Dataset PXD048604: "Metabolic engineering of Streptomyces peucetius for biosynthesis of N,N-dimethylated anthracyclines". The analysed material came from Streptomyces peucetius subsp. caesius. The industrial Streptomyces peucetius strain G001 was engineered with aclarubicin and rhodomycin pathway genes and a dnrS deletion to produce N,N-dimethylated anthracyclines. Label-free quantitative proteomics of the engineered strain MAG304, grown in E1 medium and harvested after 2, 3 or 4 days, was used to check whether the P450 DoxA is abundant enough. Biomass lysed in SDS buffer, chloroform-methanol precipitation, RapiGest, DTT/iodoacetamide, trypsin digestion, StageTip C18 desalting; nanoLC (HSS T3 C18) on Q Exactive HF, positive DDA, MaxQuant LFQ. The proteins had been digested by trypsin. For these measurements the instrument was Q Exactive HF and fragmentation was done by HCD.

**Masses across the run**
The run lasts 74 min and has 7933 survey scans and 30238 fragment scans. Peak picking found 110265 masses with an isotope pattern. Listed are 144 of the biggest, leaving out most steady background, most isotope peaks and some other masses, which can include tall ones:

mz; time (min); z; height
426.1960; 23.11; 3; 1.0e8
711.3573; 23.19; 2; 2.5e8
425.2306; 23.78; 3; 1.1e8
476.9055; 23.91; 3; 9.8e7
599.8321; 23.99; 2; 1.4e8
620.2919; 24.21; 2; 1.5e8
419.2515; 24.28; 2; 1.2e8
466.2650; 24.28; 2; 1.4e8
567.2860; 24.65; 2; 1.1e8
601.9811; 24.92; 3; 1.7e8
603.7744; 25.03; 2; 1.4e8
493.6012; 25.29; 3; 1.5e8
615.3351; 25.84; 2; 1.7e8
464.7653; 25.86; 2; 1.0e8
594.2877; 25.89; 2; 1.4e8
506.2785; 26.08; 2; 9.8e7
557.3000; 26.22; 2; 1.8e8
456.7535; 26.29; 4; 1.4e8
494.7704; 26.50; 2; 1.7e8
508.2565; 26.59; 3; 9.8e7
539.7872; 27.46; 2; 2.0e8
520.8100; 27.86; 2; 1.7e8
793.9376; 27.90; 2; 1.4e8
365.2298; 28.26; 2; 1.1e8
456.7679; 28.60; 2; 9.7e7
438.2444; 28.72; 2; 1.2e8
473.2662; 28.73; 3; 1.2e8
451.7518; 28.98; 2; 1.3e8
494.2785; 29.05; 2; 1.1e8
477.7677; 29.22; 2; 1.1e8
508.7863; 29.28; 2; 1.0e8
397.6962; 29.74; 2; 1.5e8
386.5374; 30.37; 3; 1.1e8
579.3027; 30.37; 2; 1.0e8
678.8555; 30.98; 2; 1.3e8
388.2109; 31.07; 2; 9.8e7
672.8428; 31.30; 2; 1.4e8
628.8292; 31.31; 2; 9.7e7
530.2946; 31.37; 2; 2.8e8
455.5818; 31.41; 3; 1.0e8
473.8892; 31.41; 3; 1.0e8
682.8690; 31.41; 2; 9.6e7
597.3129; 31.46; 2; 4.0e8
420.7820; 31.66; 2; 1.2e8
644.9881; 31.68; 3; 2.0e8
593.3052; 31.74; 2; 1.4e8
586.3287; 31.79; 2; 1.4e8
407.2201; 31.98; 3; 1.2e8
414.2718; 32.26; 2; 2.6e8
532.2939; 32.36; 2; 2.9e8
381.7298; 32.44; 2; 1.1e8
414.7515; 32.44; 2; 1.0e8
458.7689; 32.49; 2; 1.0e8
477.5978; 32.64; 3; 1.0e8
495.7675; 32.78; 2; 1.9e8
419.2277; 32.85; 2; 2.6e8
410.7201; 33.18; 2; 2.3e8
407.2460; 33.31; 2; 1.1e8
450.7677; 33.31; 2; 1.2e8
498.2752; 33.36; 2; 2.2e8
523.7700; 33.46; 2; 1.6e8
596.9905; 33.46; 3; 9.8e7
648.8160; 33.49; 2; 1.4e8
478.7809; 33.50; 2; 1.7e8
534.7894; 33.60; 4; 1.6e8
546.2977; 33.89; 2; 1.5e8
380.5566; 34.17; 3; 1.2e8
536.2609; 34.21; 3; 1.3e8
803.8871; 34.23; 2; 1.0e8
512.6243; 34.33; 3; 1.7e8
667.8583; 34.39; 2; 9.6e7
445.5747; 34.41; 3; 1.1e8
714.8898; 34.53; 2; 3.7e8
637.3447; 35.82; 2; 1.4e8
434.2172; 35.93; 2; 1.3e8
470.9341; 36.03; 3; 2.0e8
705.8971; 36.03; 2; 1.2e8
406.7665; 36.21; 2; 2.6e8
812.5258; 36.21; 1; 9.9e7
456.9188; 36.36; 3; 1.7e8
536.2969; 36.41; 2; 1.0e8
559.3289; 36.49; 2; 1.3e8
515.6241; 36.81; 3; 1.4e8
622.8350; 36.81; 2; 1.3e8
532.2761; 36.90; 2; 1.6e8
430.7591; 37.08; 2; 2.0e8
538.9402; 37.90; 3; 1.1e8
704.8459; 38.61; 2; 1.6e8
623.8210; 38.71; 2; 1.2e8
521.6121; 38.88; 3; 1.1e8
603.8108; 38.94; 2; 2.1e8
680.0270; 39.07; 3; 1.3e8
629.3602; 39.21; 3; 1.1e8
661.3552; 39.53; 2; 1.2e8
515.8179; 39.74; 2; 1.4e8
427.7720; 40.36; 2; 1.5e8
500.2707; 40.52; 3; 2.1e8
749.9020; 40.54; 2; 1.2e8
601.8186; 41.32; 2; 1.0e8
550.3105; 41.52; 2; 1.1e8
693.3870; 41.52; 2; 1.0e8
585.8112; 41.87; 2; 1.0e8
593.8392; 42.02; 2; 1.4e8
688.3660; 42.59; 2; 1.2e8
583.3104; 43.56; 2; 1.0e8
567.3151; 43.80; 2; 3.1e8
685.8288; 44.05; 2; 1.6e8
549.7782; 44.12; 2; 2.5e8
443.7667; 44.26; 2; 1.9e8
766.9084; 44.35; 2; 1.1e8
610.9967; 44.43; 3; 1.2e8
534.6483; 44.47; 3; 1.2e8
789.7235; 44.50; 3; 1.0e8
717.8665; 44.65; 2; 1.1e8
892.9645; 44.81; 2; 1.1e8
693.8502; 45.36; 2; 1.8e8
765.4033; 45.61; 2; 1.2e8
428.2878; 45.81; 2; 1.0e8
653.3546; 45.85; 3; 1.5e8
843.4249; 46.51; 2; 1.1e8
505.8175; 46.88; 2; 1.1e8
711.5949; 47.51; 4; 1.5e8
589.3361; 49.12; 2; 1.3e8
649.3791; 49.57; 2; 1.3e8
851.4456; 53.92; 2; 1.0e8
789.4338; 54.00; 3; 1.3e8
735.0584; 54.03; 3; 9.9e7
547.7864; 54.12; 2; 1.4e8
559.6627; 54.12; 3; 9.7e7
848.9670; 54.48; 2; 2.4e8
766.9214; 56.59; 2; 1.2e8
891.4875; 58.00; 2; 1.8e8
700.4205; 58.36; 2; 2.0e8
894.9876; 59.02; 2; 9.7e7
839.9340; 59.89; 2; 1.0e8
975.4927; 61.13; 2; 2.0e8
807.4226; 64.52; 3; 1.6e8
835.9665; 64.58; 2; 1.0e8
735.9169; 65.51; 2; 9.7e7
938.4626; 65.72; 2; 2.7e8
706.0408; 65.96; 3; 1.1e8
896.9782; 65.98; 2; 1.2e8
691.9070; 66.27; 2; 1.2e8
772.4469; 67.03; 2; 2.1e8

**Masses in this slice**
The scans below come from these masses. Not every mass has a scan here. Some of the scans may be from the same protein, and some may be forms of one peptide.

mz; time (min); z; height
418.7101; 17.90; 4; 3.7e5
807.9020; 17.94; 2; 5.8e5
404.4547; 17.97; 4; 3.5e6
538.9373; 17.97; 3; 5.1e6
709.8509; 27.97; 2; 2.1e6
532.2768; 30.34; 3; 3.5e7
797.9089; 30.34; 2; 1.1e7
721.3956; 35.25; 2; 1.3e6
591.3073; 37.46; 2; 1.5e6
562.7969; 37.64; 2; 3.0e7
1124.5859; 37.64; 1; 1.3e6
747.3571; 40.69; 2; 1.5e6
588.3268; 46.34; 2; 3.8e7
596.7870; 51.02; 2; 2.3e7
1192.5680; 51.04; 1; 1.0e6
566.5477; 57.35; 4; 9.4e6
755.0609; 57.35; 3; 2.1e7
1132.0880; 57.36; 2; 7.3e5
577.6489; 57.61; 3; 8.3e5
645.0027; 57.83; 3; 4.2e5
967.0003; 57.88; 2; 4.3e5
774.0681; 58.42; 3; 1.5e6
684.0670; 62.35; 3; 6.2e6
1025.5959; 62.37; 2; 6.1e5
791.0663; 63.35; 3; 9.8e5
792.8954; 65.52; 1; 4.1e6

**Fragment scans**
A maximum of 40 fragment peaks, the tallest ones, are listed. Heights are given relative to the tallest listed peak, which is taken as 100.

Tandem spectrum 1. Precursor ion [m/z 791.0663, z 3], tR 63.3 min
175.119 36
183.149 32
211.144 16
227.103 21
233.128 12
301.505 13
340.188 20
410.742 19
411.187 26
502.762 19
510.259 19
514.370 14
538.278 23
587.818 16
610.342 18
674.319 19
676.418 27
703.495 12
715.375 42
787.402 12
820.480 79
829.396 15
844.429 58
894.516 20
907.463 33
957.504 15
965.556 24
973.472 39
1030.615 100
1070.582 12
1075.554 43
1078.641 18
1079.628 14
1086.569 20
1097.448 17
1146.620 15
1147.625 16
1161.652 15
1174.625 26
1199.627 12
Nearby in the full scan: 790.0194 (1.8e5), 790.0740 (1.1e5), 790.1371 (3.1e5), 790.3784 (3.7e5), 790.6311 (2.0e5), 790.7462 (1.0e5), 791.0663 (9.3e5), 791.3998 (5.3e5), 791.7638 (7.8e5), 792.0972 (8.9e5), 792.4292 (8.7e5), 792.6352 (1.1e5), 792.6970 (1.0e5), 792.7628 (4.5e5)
Interpretation: FGYASDETPELMPLPINLAHR
Probability correct: 90%
Source protein: S-adenosylmethionine synthase (samII, Q05H71)
Ion assignments:
- 175.119: y1
- 610.342: y5
- 820.480: y7
- 410.742: y7(2+)
- 1030.615: y9
- 1161.652: y10
- 1097.448: b10
- 340.188: internal PEL

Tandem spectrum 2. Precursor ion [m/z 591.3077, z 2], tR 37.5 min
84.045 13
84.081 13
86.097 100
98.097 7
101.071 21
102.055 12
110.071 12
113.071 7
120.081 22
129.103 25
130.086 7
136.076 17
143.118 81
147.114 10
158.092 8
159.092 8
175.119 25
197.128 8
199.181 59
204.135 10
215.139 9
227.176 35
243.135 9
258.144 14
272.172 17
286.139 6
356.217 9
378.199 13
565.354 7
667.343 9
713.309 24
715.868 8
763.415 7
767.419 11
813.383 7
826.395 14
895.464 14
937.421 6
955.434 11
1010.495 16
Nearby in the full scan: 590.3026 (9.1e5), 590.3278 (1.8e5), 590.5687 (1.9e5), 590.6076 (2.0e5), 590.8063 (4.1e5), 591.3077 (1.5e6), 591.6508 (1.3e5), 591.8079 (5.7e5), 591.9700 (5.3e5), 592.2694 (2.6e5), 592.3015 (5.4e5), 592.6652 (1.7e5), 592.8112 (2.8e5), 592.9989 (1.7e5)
Interpretation: unassigned

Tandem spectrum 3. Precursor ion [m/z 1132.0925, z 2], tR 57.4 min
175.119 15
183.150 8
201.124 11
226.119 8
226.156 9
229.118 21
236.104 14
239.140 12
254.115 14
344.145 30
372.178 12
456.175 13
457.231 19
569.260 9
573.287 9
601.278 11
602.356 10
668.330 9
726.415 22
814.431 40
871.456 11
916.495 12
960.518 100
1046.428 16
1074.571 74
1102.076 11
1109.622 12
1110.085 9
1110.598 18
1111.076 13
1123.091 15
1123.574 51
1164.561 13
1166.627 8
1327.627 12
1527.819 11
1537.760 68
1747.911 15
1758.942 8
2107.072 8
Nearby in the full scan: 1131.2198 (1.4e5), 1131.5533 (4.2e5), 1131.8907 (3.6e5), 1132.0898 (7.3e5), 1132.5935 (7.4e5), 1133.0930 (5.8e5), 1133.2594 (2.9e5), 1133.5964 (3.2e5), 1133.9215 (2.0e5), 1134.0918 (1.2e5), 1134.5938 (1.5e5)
Interpretation: DLDLLRPIYGQTAAYGHFGR
Probability correct: 99%
Source protein: S-adenosylmethionine synthase (samII, Q05H71)
Ion assignments:
- 175.119: y1
- 573.287: y5
- 1164.561: y11
- 1327.627: y12
- 1537.760: y14
- 960.518: y17(2+)
- 1074.571: y19(2+)
- 229.118: b2
- 344.145: b3
- 457.231: b4
- 726.415: b6
- 1527.819: b14
- 1747.911: b16
- 201.124: a2
- 1123.091: prec-18(2+)
- 1123.574: prec-17(2+)

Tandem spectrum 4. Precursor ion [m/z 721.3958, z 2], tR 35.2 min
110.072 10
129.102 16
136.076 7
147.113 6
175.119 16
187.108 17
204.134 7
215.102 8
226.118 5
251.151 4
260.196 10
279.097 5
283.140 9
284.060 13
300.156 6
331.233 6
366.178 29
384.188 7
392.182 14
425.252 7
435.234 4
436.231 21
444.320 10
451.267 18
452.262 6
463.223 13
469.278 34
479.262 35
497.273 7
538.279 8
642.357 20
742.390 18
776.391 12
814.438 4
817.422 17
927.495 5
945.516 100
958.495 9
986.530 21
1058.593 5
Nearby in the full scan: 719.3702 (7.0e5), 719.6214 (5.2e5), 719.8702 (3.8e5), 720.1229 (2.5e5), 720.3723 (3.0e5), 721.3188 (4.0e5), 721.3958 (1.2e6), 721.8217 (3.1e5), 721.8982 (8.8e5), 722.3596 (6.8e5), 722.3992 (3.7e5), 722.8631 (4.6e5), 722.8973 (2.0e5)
Interpretation: KN[Ammonia-loss]GTIPYLRPDGK
Probability correct: 65%
Source protein: S-adenosylmethionine synthase (samII, Q05H71), if the peptide is right
Ion assignments:
- 147.113: y1
- 204.134: y2
- 945.516: y8
- 1058.593: y9
- 226.118: b2
- 283.140: b3
- 384.188: b4
- 497.273: b5
- 129.102: y1-18
- 187.108: y2-17
- 366.178: b4-18
- 479.262: b5-18
- 469.278: a5
- 742.390: internal PYLRPD
- 136.076: imm Y

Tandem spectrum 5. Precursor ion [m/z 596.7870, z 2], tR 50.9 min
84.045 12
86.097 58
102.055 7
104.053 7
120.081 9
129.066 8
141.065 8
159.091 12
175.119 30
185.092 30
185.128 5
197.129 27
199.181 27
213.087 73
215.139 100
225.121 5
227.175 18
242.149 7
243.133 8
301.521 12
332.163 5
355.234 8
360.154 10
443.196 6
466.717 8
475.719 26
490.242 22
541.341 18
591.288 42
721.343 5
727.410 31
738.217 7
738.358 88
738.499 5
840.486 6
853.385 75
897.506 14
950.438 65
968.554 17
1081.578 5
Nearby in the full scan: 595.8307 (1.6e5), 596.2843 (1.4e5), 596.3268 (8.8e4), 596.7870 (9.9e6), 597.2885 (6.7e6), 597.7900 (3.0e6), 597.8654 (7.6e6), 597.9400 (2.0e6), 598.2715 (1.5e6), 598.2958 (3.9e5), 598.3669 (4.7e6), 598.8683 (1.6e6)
Interpretation: ELPDFTWER
Probability correct: 99%
Source protein: S-adenosylmethionine synthase (samII, Q05H71)
Ion assignments:
- 175.119: y1
- 490.242: y3
- 591.288: y4
- 738.358: y5
- 853.385: y6
- 950.438: y7
- 475.719: y7(2+)
- 243.133: b2
- 466.717: y7-18(2+)
- 225.121: b2-18
- 102.055: a1
- 215.139: a2
- 185.092: internal PD-28
- 213.087: internal PD
- 360.154: internal PDF
- 84.045: imm E-18
- 86.097: imm L/I
- 120.081: imm F
- 159.091: imm W

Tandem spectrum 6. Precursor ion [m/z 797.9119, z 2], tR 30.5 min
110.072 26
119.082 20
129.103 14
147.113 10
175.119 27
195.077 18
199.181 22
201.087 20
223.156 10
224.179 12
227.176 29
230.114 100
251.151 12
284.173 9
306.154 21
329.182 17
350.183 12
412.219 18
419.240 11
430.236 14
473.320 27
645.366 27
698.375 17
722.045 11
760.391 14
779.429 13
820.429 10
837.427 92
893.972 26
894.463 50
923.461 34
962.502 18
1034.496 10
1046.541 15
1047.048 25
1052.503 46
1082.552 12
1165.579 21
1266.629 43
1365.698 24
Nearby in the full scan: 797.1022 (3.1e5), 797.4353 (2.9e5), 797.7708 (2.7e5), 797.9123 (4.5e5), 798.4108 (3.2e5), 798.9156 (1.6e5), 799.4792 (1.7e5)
Interpretation: TQVTIEYDGDKAVR
Probability correct: 99%
Source protein: S-adenosylmethionine synthase (samII, Q05H71)
Ion assignments:
- 175.119: y1
- 473.320: y4
- 645.366: y6
- 760.391: y7
- 923.461: y8
- 1052.503: y9
- 1165.579: y10
- 1266.629: y11
- 1365.698: y12
- 230.114: b2
- 329.182: b3
- 430.236: b4
- 1034.496: y9-18
- 412.219: b4-18

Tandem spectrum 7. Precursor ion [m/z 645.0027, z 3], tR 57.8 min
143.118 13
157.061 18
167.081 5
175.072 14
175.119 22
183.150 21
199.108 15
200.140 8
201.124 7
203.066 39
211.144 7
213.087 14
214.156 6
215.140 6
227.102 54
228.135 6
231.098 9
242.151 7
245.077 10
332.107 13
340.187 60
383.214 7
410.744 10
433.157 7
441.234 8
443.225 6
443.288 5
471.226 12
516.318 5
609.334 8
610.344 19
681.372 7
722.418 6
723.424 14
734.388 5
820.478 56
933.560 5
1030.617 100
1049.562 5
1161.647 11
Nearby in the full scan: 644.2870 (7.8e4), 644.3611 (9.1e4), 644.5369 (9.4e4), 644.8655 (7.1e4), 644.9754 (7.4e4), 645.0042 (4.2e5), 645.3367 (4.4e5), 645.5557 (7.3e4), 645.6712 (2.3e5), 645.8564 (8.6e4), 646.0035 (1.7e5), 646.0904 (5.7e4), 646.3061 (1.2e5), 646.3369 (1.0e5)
Against scan 1, the neutral mass is about 438.19 Da lighter. Shared peaks include that scan's y1, y5, y7, y7(2+), y9 and y10.
Interpretation: SDETPELMPLPINLAHR
Probability correct: 99%
Source protein: S-adenosylmethionine synthase (samII, Q05H71)
Ion assignments:
- 175.119: y1
- 383.214: y3
- 610.344: y5
- 723.424: y6
- 820.478: y7
- 410.744: y7(2+)
- 933.560: y8
- 1030.617: y9
- 1161.647: y10
- 203.066: b2
- 332.107: b3
- 433.157: b4
- 175.072: a2
- 183.150: internal PL-28
- 199.108: internal TP
- 200.140: internal IN-28
- 211.144: internal PL
- 213.087: internal ET-18
- 227.102: internal PE
- 228.135: internal IN
- 231.098: internal ET
- 245.077: internal DE
- 340.187: internal PEL
- 441.234: internal TPEL
- 471.226: internal PELM

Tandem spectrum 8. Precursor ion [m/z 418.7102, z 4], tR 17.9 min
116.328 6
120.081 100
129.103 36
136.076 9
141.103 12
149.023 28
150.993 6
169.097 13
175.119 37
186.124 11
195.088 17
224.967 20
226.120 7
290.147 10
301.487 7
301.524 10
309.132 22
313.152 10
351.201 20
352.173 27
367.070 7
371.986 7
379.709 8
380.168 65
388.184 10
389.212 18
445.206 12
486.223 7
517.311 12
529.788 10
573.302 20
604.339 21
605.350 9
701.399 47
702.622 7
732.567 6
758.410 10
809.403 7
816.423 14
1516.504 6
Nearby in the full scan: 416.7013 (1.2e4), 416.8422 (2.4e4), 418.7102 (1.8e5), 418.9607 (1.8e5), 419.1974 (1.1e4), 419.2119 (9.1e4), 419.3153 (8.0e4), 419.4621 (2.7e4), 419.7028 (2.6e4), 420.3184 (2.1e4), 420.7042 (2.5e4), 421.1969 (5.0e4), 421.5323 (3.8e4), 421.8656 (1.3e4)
Interpretation: HGGGAFSGK[Carbamidomethyl]DPSKVDR
Probability correct: 75%
Source protein: S-adenosylmethionine synthase (samII, Q05H71), if the peptide is right
Ion assignments:
- 175.119: y1
- 290.147: y2
- 389.212: y3
- 517.311: y4
- 604.339: y5
- 701.399: y6
- 351.201: y6(2+)
- 816.423: y7
- 529.788: y9(2+)
- 573.302: y10(2+)
- 195.088: b2
- 309.132: b4
- 380.168: b5
- 486.223: b10(2+)
- 352.173: a5
- 445.206: internal SGK[Carbamidomethyl]D
- 120.081: imm F

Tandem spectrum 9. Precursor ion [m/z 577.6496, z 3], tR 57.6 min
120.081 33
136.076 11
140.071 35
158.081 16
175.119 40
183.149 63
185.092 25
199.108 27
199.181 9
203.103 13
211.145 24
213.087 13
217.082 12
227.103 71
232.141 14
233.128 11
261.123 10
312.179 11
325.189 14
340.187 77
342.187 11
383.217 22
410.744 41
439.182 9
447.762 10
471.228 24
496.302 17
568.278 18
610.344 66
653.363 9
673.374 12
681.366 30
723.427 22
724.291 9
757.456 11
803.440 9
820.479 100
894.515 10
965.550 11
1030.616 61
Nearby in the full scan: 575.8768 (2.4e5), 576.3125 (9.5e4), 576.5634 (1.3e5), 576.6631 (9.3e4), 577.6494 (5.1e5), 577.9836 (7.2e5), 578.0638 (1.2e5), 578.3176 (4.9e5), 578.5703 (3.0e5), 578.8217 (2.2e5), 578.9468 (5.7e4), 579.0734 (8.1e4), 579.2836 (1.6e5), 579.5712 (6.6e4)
Relative to scan 7, the neutral mass is about 202.06 Da lighter. The peaks in common include that scan's y1, y3, y5, y6, y7, y7(2+) and y9.
Interpretation: ETPELMPLPINLAHR
Probability correct: 99%
Source protein: S-adenosylmethionine synthase (samII, Q05H71)
Ion assignments:
- 175.119: y1
- 312.179: y2
- 383.217: y3
- 496.302: y4
- 610.344: y5
- 723.427: y6
- 820.479: y7
- 410.744: y7(2+)
- 1030.616: y9
- 213.087: b2-18
- 439.182: b4-18
- 203.103: a2
- 183.149: internal PL-28
- 199.108: internal TP
- 211.145: internal PL
- 227.103: internal PE
- 325.189: internal PIN
- 340.187: internal PEL
- 342.187: internal LMP
- 471.228: internal PELM
- 568.278: internal PELMP
- 681.366: internal PELMPL

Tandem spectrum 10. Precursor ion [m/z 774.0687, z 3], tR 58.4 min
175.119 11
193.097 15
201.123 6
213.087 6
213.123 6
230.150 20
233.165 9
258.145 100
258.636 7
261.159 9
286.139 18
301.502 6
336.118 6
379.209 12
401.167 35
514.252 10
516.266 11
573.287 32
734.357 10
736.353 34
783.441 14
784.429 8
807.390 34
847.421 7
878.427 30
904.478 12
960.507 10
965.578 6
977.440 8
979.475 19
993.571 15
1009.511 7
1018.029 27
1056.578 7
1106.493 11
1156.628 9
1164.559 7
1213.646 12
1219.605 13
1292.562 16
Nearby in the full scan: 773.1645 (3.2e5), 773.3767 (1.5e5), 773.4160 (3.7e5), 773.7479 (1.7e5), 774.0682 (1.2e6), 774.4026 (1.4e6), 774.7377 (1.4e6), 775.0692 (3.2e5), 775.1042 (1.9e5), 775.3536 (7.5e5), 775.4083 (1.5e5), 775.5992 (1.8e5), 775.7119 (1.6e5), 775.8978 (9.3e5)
Against scan 3, this peptide measures about 57.01 Da heavier. The peaks in common include scan 3's y1, y5, y11 and y17(2+). Moved by the same mass: that scan's b2 to 286.139, b3 to 401.167, b4 to 514.252, b6 to 783.441.
Interpretation: [Carbamidomethyl]-DLDLLRPIYGQTAAYGHFGR
Probability correct: 65%
Alternatives: D[Carbamidomethyl]LDLLRPIYGQTAAYGHFGR, 5%
Source protein: S-adenosylmethionine synthase (samII, Q05H71), if the peptide is right
Ion assignments for the leading candidate:
- 175.119: y1
- 379.209: y3
- 516.266: y4
- 258.636: y4(2+)
- 573.287: y5
- 736.353: y6
- 807.390: y7
- 878.427: y8
- 979.475: y9
- 1164.559: y11
- 847.421: y15(2+)
- 960.507: y17(2+)
- 1018.029: y18(2+)
- 286.139: b2
- 401.167: b3
- 514.252: b4
- 783.441: b6
- 993.571: b8
- 1156.628: b9
- 1213.646: b10
- 1009.511: y18-17(2+)
- 258.145: a2
- 965.578: a8

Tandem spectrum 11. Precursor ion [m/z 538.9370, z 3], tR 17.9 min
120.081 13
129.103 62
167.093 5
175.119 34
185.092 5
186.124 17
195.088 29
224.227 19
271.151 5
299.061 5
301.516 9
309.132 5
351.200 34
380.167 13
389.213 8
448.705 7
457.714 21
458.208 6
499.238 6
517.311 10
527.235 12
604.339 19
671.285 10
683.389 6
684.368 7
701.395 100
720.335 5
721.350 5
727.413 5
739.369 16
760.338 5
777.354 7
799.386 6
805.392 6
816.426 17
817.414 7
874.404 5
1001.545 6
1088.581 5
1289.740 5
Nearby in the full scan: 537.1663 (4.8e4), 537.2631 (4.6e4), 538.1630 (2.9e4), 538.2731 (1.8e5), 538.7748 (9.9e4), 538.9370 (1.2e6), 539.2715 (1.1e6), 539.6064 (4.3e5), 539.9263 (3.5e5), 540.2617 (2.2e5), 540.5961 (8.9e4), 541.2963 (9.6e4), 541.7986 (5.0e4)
Interpretation: HGGGAFSGKDPSKVDR
Probability correct: 99%
Source protein: S-adenosylmethionine synthase (samII, Q05H71)
Ion assignments:
- 175.119: y1
- 389.213: y3
- 517.311: y4
- 604.339: y5
- 701.395: y6
- 351.200: y6(2+)
- 816.426: y7
- 1001.545: y9
- 1088.581: y10
- 739.369: y15(2+)
- 195.088: b2
- 309.132: b4
- 380.167: b5
- 527.235: b6
- 671.285: b8
- 799.386: b9
- 457.714: b10(2+)
- 683.389: y6-18
- 684.368: y6-17
- 448.705: b10-18(2+)
- 167.093: a2
- 185.092: internal PS
- 186.124: internal GK
- 120.081: imm F

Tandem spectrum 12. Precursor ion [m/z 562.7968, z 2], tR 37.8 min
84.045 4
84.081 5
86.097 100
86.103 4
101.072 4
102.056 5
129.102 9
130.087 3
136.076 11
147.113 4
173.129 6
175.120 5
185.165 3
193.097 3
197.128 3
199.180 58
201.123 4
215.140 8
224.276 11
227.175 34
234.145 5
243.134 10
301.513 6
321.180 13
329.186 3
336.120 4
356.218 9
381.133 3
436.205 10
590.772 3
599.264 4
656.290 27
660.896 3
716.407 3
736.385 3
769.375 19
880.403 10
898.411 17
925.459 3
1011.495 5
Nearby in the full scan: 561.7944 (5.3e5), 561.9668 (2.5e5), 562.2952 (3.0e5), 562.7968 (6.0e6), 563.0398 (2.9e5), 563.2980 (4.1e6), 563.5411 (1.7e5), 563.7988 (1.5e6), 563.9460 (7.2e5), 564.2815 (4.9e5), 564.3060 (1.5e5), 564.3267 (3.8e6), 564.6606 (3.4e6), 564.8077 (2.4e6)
Interpretation: ILEIGYDSSK
Probability correct: 99%
Source protein: S-adenosylmethionine synthase (samII, Q05H71)
Ion assignments:
- 147.113: y1
- 234.145: y2
- 321.180: y3
- 436.205: y4
- 599.264: y5
- 656.290: y6
- 769.375: y7
- 898.411: y8
- 1011.495: y9
- 227.175: b2
- 356.218: b3
- 129.102: y1-18
- 130.087: y1-17
- 880.403: y8-18
- 199.180: a2
- 215.140: internal LE-28
- 243.134: internal LE
- 336.120: internal GYD
- 84.045: imm E-18
- 84.081: imm K-17
- 86.097: imm L/I
- 102.056: imm E
- 136.076: imm Y

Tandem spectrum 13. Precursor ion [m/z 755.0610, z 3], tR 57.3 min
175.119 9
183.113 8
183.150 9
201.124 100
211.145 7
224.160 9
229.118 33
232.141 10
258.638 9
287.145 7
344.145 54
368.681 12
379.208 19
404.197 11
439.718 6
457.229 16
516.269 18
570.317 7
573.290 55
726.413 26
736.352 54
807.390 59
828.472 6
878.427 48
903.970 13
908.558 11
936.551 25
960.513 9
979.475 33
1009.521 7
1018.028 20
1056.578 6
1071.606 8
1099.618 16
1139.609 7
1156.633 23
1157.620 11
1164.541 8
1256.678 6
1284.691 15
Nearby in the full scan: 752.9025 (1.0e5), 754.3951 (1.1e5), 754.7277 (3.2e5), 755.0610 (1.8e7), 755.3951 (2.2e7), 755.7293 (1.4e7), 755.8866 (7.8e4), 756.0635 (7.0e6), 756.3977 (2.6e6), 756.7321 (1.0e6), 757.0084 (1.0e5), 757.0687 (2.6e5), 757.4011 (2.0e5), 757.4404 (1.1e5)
The same neutral mass as scan 3, at another charge and at about the same time. The peaks in common include scan 3's b2, b3, b4, b6, y1, y5, y11 and y17(2+).
Interpretation: DLDLLRPIYGQTAAYGHFGR
Probability correct: 99%
Source protein: S-adenosylmethionine synthase (samII, Q05H71)
Ion assignments:
- 175.119: y1
- 232.141: y2
- 379.208: y3
- 516.269: y4
- 258.638: y4(2+)
- 573.290: y5
- 287.145: y5(2+)
- 736.352: y6
- 368.681: y6(2+)
- 807.390: y7
- 404.197: y7(2+)
- 878.427: y8
- 439.718: y8(2+)
- 979.475: y9
- 1164.541: y11
- 903.970: y16(2+)
- 960.513: y17(2+)
- 1018.028: y18(2+)
- 229.118: b2
- 344.145: b3
- 457.229: b4
- 570.317: b5
- 726.413: b6
- 936.551: b8
- 1099.618: b9
- 1156.633: b10
- 1284.691: b11
- 1009.521: y18-17(2+)
- 1139.609: b10-17
- 201.124: a2
- 908.558: a8
- 183.150: internal PI-28
- 211.145: internal PI

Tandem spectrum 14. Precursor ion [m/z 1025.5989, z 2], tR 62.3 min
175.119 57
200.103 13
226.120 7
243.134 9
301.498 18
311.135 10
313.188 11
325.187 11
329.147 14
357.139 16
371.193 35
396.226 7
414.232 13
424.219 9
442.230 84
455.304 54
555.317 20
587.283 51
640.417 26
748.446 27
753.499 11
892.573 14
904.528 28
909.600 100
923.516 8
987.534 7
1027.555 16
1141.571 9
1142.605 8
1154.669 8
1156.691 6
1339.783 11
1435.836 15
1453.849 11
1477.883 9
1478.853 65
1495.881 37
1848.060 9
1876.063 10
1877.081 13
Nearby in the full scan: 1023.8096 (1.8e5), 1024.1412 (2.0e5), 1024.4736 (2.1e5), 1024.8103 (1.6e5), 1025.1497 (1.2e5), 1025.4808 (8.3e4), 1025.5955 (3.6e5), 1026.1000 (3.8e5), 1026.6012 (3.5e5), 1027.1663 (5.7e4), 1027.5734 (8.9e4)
Interpretation: IEQAIPQVFDLRPAAIIR
Probability correct: 90%
Source protein: S-adenosylmethionine synthase (samII, Q05H71)
Ion assignments:
- 175.119: y1
- 640.417: y6
- 909.600: y8
- 1495.881: y13
- 748.446: y13(2+)
- 904.528: y16(2+)
- 243.134: b2
- 371.193: b3
- 442.230: b4
- 555.317: b5
- 1141.571: b10
- 1876.063: b17
- 455.304: y4-17
- 892.573: y8-17
- 1154.669: y10-17
- 1477.883: y13-18
- 1478.853: y13-17
- 424.219: b4-18
- 414.232: a4
- 200.103: internal QA
- 226.120: internal PQ
- 311.135: internal EQA-18
- 313.188: internal QAI
- 325.187: internal PQV
- 329.147: internal EQA
- 587.283: internal PQVFD
- 1877.081: b17+i

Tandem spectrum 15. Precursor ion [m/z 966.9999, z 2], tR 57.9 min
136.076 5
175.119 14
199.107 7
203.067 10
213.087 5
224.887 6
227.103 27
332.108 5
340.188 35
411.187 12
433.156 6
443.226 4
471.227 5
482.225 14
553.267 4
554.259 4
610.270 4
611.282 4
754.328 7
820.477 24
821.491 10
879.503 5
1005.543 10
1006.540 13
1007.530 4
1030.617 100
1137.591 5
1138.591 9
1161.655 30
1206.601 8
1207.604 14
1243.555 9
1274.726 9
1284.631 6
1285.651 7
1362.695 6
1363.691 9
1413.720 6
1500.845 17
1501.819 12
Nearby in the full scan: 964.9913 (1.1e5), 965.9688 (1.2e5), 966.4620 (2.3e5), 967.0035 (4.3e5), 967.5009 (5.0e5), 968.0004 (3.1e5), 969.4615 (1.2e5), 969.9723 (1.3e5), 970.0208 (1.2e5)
Same neutral mass as scan 7, at another charge and at about the same time. Shared peaks include scan 7's b2, b3, b4, y1, y7, y9 and y10.
Interpretation: SDETPELMPLPINLAHR
Probability correct: 99%
Source protein: S-adenosylmethionine synthase (samII, Q05H71)
Ion assignments:
- 175.119: y1
- 820.477: y7
- 1030.617: y9
- 1161.655: y10
- 1500.845: y13
- 203.067: b2
- 332.108: b3
- 433.156: b4
- 754.328: b7-18
- 199.107: internal TP
- 227.103: internal PE
- 340.188: internal PEL
- 471.227: internal PELM

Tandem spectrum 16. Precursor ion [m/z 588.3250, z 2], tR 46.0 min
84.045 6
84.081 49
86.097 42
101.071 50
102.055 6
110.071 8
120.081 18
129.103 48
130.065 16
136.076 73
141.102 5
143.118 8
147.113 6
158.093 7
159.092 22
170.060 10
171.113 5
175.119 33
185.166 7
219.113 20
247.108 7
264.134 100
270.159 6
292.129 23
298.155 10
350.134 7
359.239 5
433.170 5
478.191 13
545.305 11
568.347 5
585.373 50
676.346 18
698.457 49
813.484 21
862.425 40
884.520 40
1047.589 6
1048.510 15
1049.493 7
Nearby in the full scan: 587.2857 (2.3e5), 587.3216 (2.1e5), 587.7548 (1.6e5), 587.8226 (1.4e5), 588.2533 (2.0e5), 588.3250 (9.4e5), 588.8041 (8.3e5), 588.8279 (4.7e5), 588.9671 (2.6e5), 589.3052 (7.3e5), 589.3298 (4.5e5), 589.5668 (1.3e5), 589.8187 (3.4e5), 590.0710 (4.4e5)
Interpretation: [Carbamidomethyl]-AYADIPTLVR
Probability correct: 80%
Source protein: S-adenosylmethionine synthase (samII, Q05H71), if the peptide is right
Ion assignments:
- 175.119: y1
- 585.373: y5
- 698.457: y6
- 813.484: y7
- 884.520: y8
- 1047.589: y9
- 292.129: b2
- 478.191: b4
- 158.093: y1-17
- 568.347: y5-17
- 101.071: a1
- 264.134: a2
- 350.134: internal YAD
- 86.097: imm L/I
- 136.076: imm Y

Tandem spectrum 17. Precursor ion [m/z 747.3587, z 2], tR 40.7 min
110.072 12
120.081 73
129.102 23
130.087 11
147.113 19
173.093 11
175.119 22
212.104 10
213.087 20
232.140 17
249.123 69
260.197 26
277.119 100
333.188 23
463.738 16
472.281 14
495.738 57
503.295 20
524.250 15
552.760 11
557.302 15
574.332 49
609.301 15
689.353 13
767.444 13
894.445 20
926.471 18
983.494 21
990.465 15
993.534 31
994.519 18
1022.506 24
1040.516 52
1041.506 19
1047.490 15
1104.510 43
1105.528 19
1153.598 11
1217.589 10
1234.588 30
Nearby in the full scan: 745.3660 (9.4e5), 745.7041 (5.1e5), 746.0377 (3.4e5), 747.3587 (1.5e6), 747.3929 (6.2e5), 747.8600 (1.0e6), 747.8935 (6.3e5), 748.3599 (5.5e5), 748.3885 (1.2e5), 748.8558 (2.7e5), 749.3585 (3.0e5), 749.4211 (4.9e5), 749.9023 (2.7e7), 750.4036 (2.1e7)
Interpretation: FEIGGPM[Oxidation]GDAGLTGR
Probability correct: 99%
Source protein: S-adenosylmethionine synthase (samII, Q05H71)
Ion assignments:
- 175.119: y1
- 232.140: y2
- 333.188: y3
- 503.295: y5
- 574.332: y6
- 689.353: y7
- 990.465: y10
- 495.738: y10(2+)
- 1047.490: y11
- 524.250: y11(2+)
- 1104.510: y12
- 552.760: y12(2+)
- 1217.589: y13
- 609.301: y13(2+)
- 277.119: b2
- 557.302: y6-17
- 926.471: y10-64
- 463.738: y10-64(2+)
- 983.494: y11-64
- 1040.516: y12-64
- 1153.598: y13-64
- 249.123: a2
- 212.104: internal GGP
- 120.081: imm F

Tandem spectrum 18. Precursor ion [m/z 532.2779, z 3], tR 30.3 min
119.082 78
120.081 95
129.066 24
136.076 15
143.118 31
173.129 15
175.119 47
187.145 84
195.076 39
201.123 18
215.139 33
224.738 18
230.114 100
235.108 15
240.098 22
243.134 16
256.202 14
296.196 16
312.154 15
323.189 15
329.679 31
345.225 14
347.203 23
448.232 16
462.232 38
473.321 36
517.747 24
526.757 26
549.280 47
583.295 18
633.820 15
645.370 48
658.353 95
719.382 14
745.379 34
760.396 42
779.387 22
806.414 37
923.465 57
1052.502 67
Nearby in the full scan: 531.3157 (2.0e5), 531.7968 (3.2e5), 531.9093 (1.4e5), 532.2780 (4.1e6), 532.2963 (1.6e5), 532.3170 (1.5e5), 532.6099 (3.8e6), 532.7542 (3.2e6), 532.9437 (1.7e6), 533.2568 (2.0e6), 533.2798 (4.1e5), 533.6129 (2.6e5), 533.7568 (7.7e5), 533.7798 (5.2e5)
The same neutral mass as scan 6, in a different charge state and at about the same time. The peaks in common include scan 6's b2, y1, y4, y6, y7, y8 and y9.
Interpretation: TQVTIEYDGDKAVR
Probability correct: 99%
Source protein: S-adenosylmethionine synthase (samII, Q05H71)
Ion assignments:
- 175.119: y1
- 345.225: y3
- 473.321: y4
- 645.370: y6
- 323.189: y6(2+)
- 760.396: y7
- 923.465: y8
- 462.232: y8(2+)
- 1052.502: y9
- 526.757: y9(2+)
- 583.295: y10(2+)
- 633.820: y11(2+)
- 230.114: b2
- 517.747: y9-18(2+)
- 312.154: b3-17
- 173.129: internal VT-28
- 187.145: internal TI-28
- 201.123: internal VT
- 215.139: internal TI
- 243.134: internal IE
- 136.076: imm Y

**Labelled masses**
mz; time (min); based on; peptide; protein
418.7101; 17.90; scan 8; HGGGAFSGK[Carbamidomethyl]DPSKVDR (uncertain); samII, if the peptide is right
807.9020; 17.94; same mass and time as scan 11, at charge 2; HGGGAFSGKDPSKVDR; samII
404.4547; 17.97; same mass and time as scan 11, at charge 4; HGGGAFSGKDPSKVDR; samII
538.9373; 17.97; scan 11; HGGGAFSGKDPSKVDR; samII
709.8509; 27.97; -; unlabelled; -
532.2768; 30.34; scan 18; TQVTIEYDGDKAVR; samII
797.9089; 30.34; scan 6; TQVTIEYDGDKAVR; samII
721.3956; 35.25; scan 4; KN[Ammonia-loss]GTIPYLRPDGK (uncertain); samII, if the peptide is right
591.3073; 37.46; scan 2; unlabelled; -
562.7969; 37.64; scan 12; ILEIGYDSSK; samII
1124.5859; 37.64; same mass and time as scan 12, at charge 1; ILEIGYDSSK; samII
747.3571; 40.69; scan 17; FEIGGPM[Oxidation]GDAGLTGR; samII
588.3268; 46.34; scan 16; [Carbamidomethyl]-AYADIPTLVR (uncertain); samII, if the peptide is right
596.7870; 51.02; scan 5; ELPDFTWER; samII
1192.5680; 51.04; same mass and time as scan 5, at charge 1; ELPDFTWER; samII
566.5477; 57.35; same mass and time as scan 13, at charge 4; DLDLLRPIYGQTAAYGHFGR; samII
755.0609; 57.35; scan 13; DLDLLRPIYGQTAAYGHFGR; samII
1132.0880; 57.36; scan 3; DLDLLRPIYGQTAAYGHFGR; samII
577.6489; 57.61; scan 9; ETPELMPLPINLAHR; samII
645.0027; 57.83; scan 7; SDETPELMPLPINLAHR; samII
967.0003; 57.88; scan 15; SDETPELMPLPINLAHR; samII
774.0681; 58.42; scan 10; [Carbamidomethyl]-DLDLLRPIYGQTAAYGHFGR (uncertain); samII, if the peptide is right
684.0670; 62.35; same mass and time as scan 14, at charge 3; IEQAIPQVFDLRPAAIIR; samII
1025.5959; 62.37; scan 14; IEQAIPQVFDLRPAAIIR; samII
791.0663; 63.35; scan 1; FGYASDETPELMPLPINLAHR; samII
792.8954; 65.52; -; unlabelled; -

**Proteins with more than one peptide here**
- Scans 1, 3, 5, 6, 7, 9, 11, 12, 13, 14, 15, 17 and 18: 10 peptides of S-adenosylmethionine synthase (samII, Q05H71). These scans cover residues 73-82, 134-154, 177-190, 248-262, 275-290 and 343-389 of its 402 residues. Scans 4, 8, 10 and 16 may belong here too.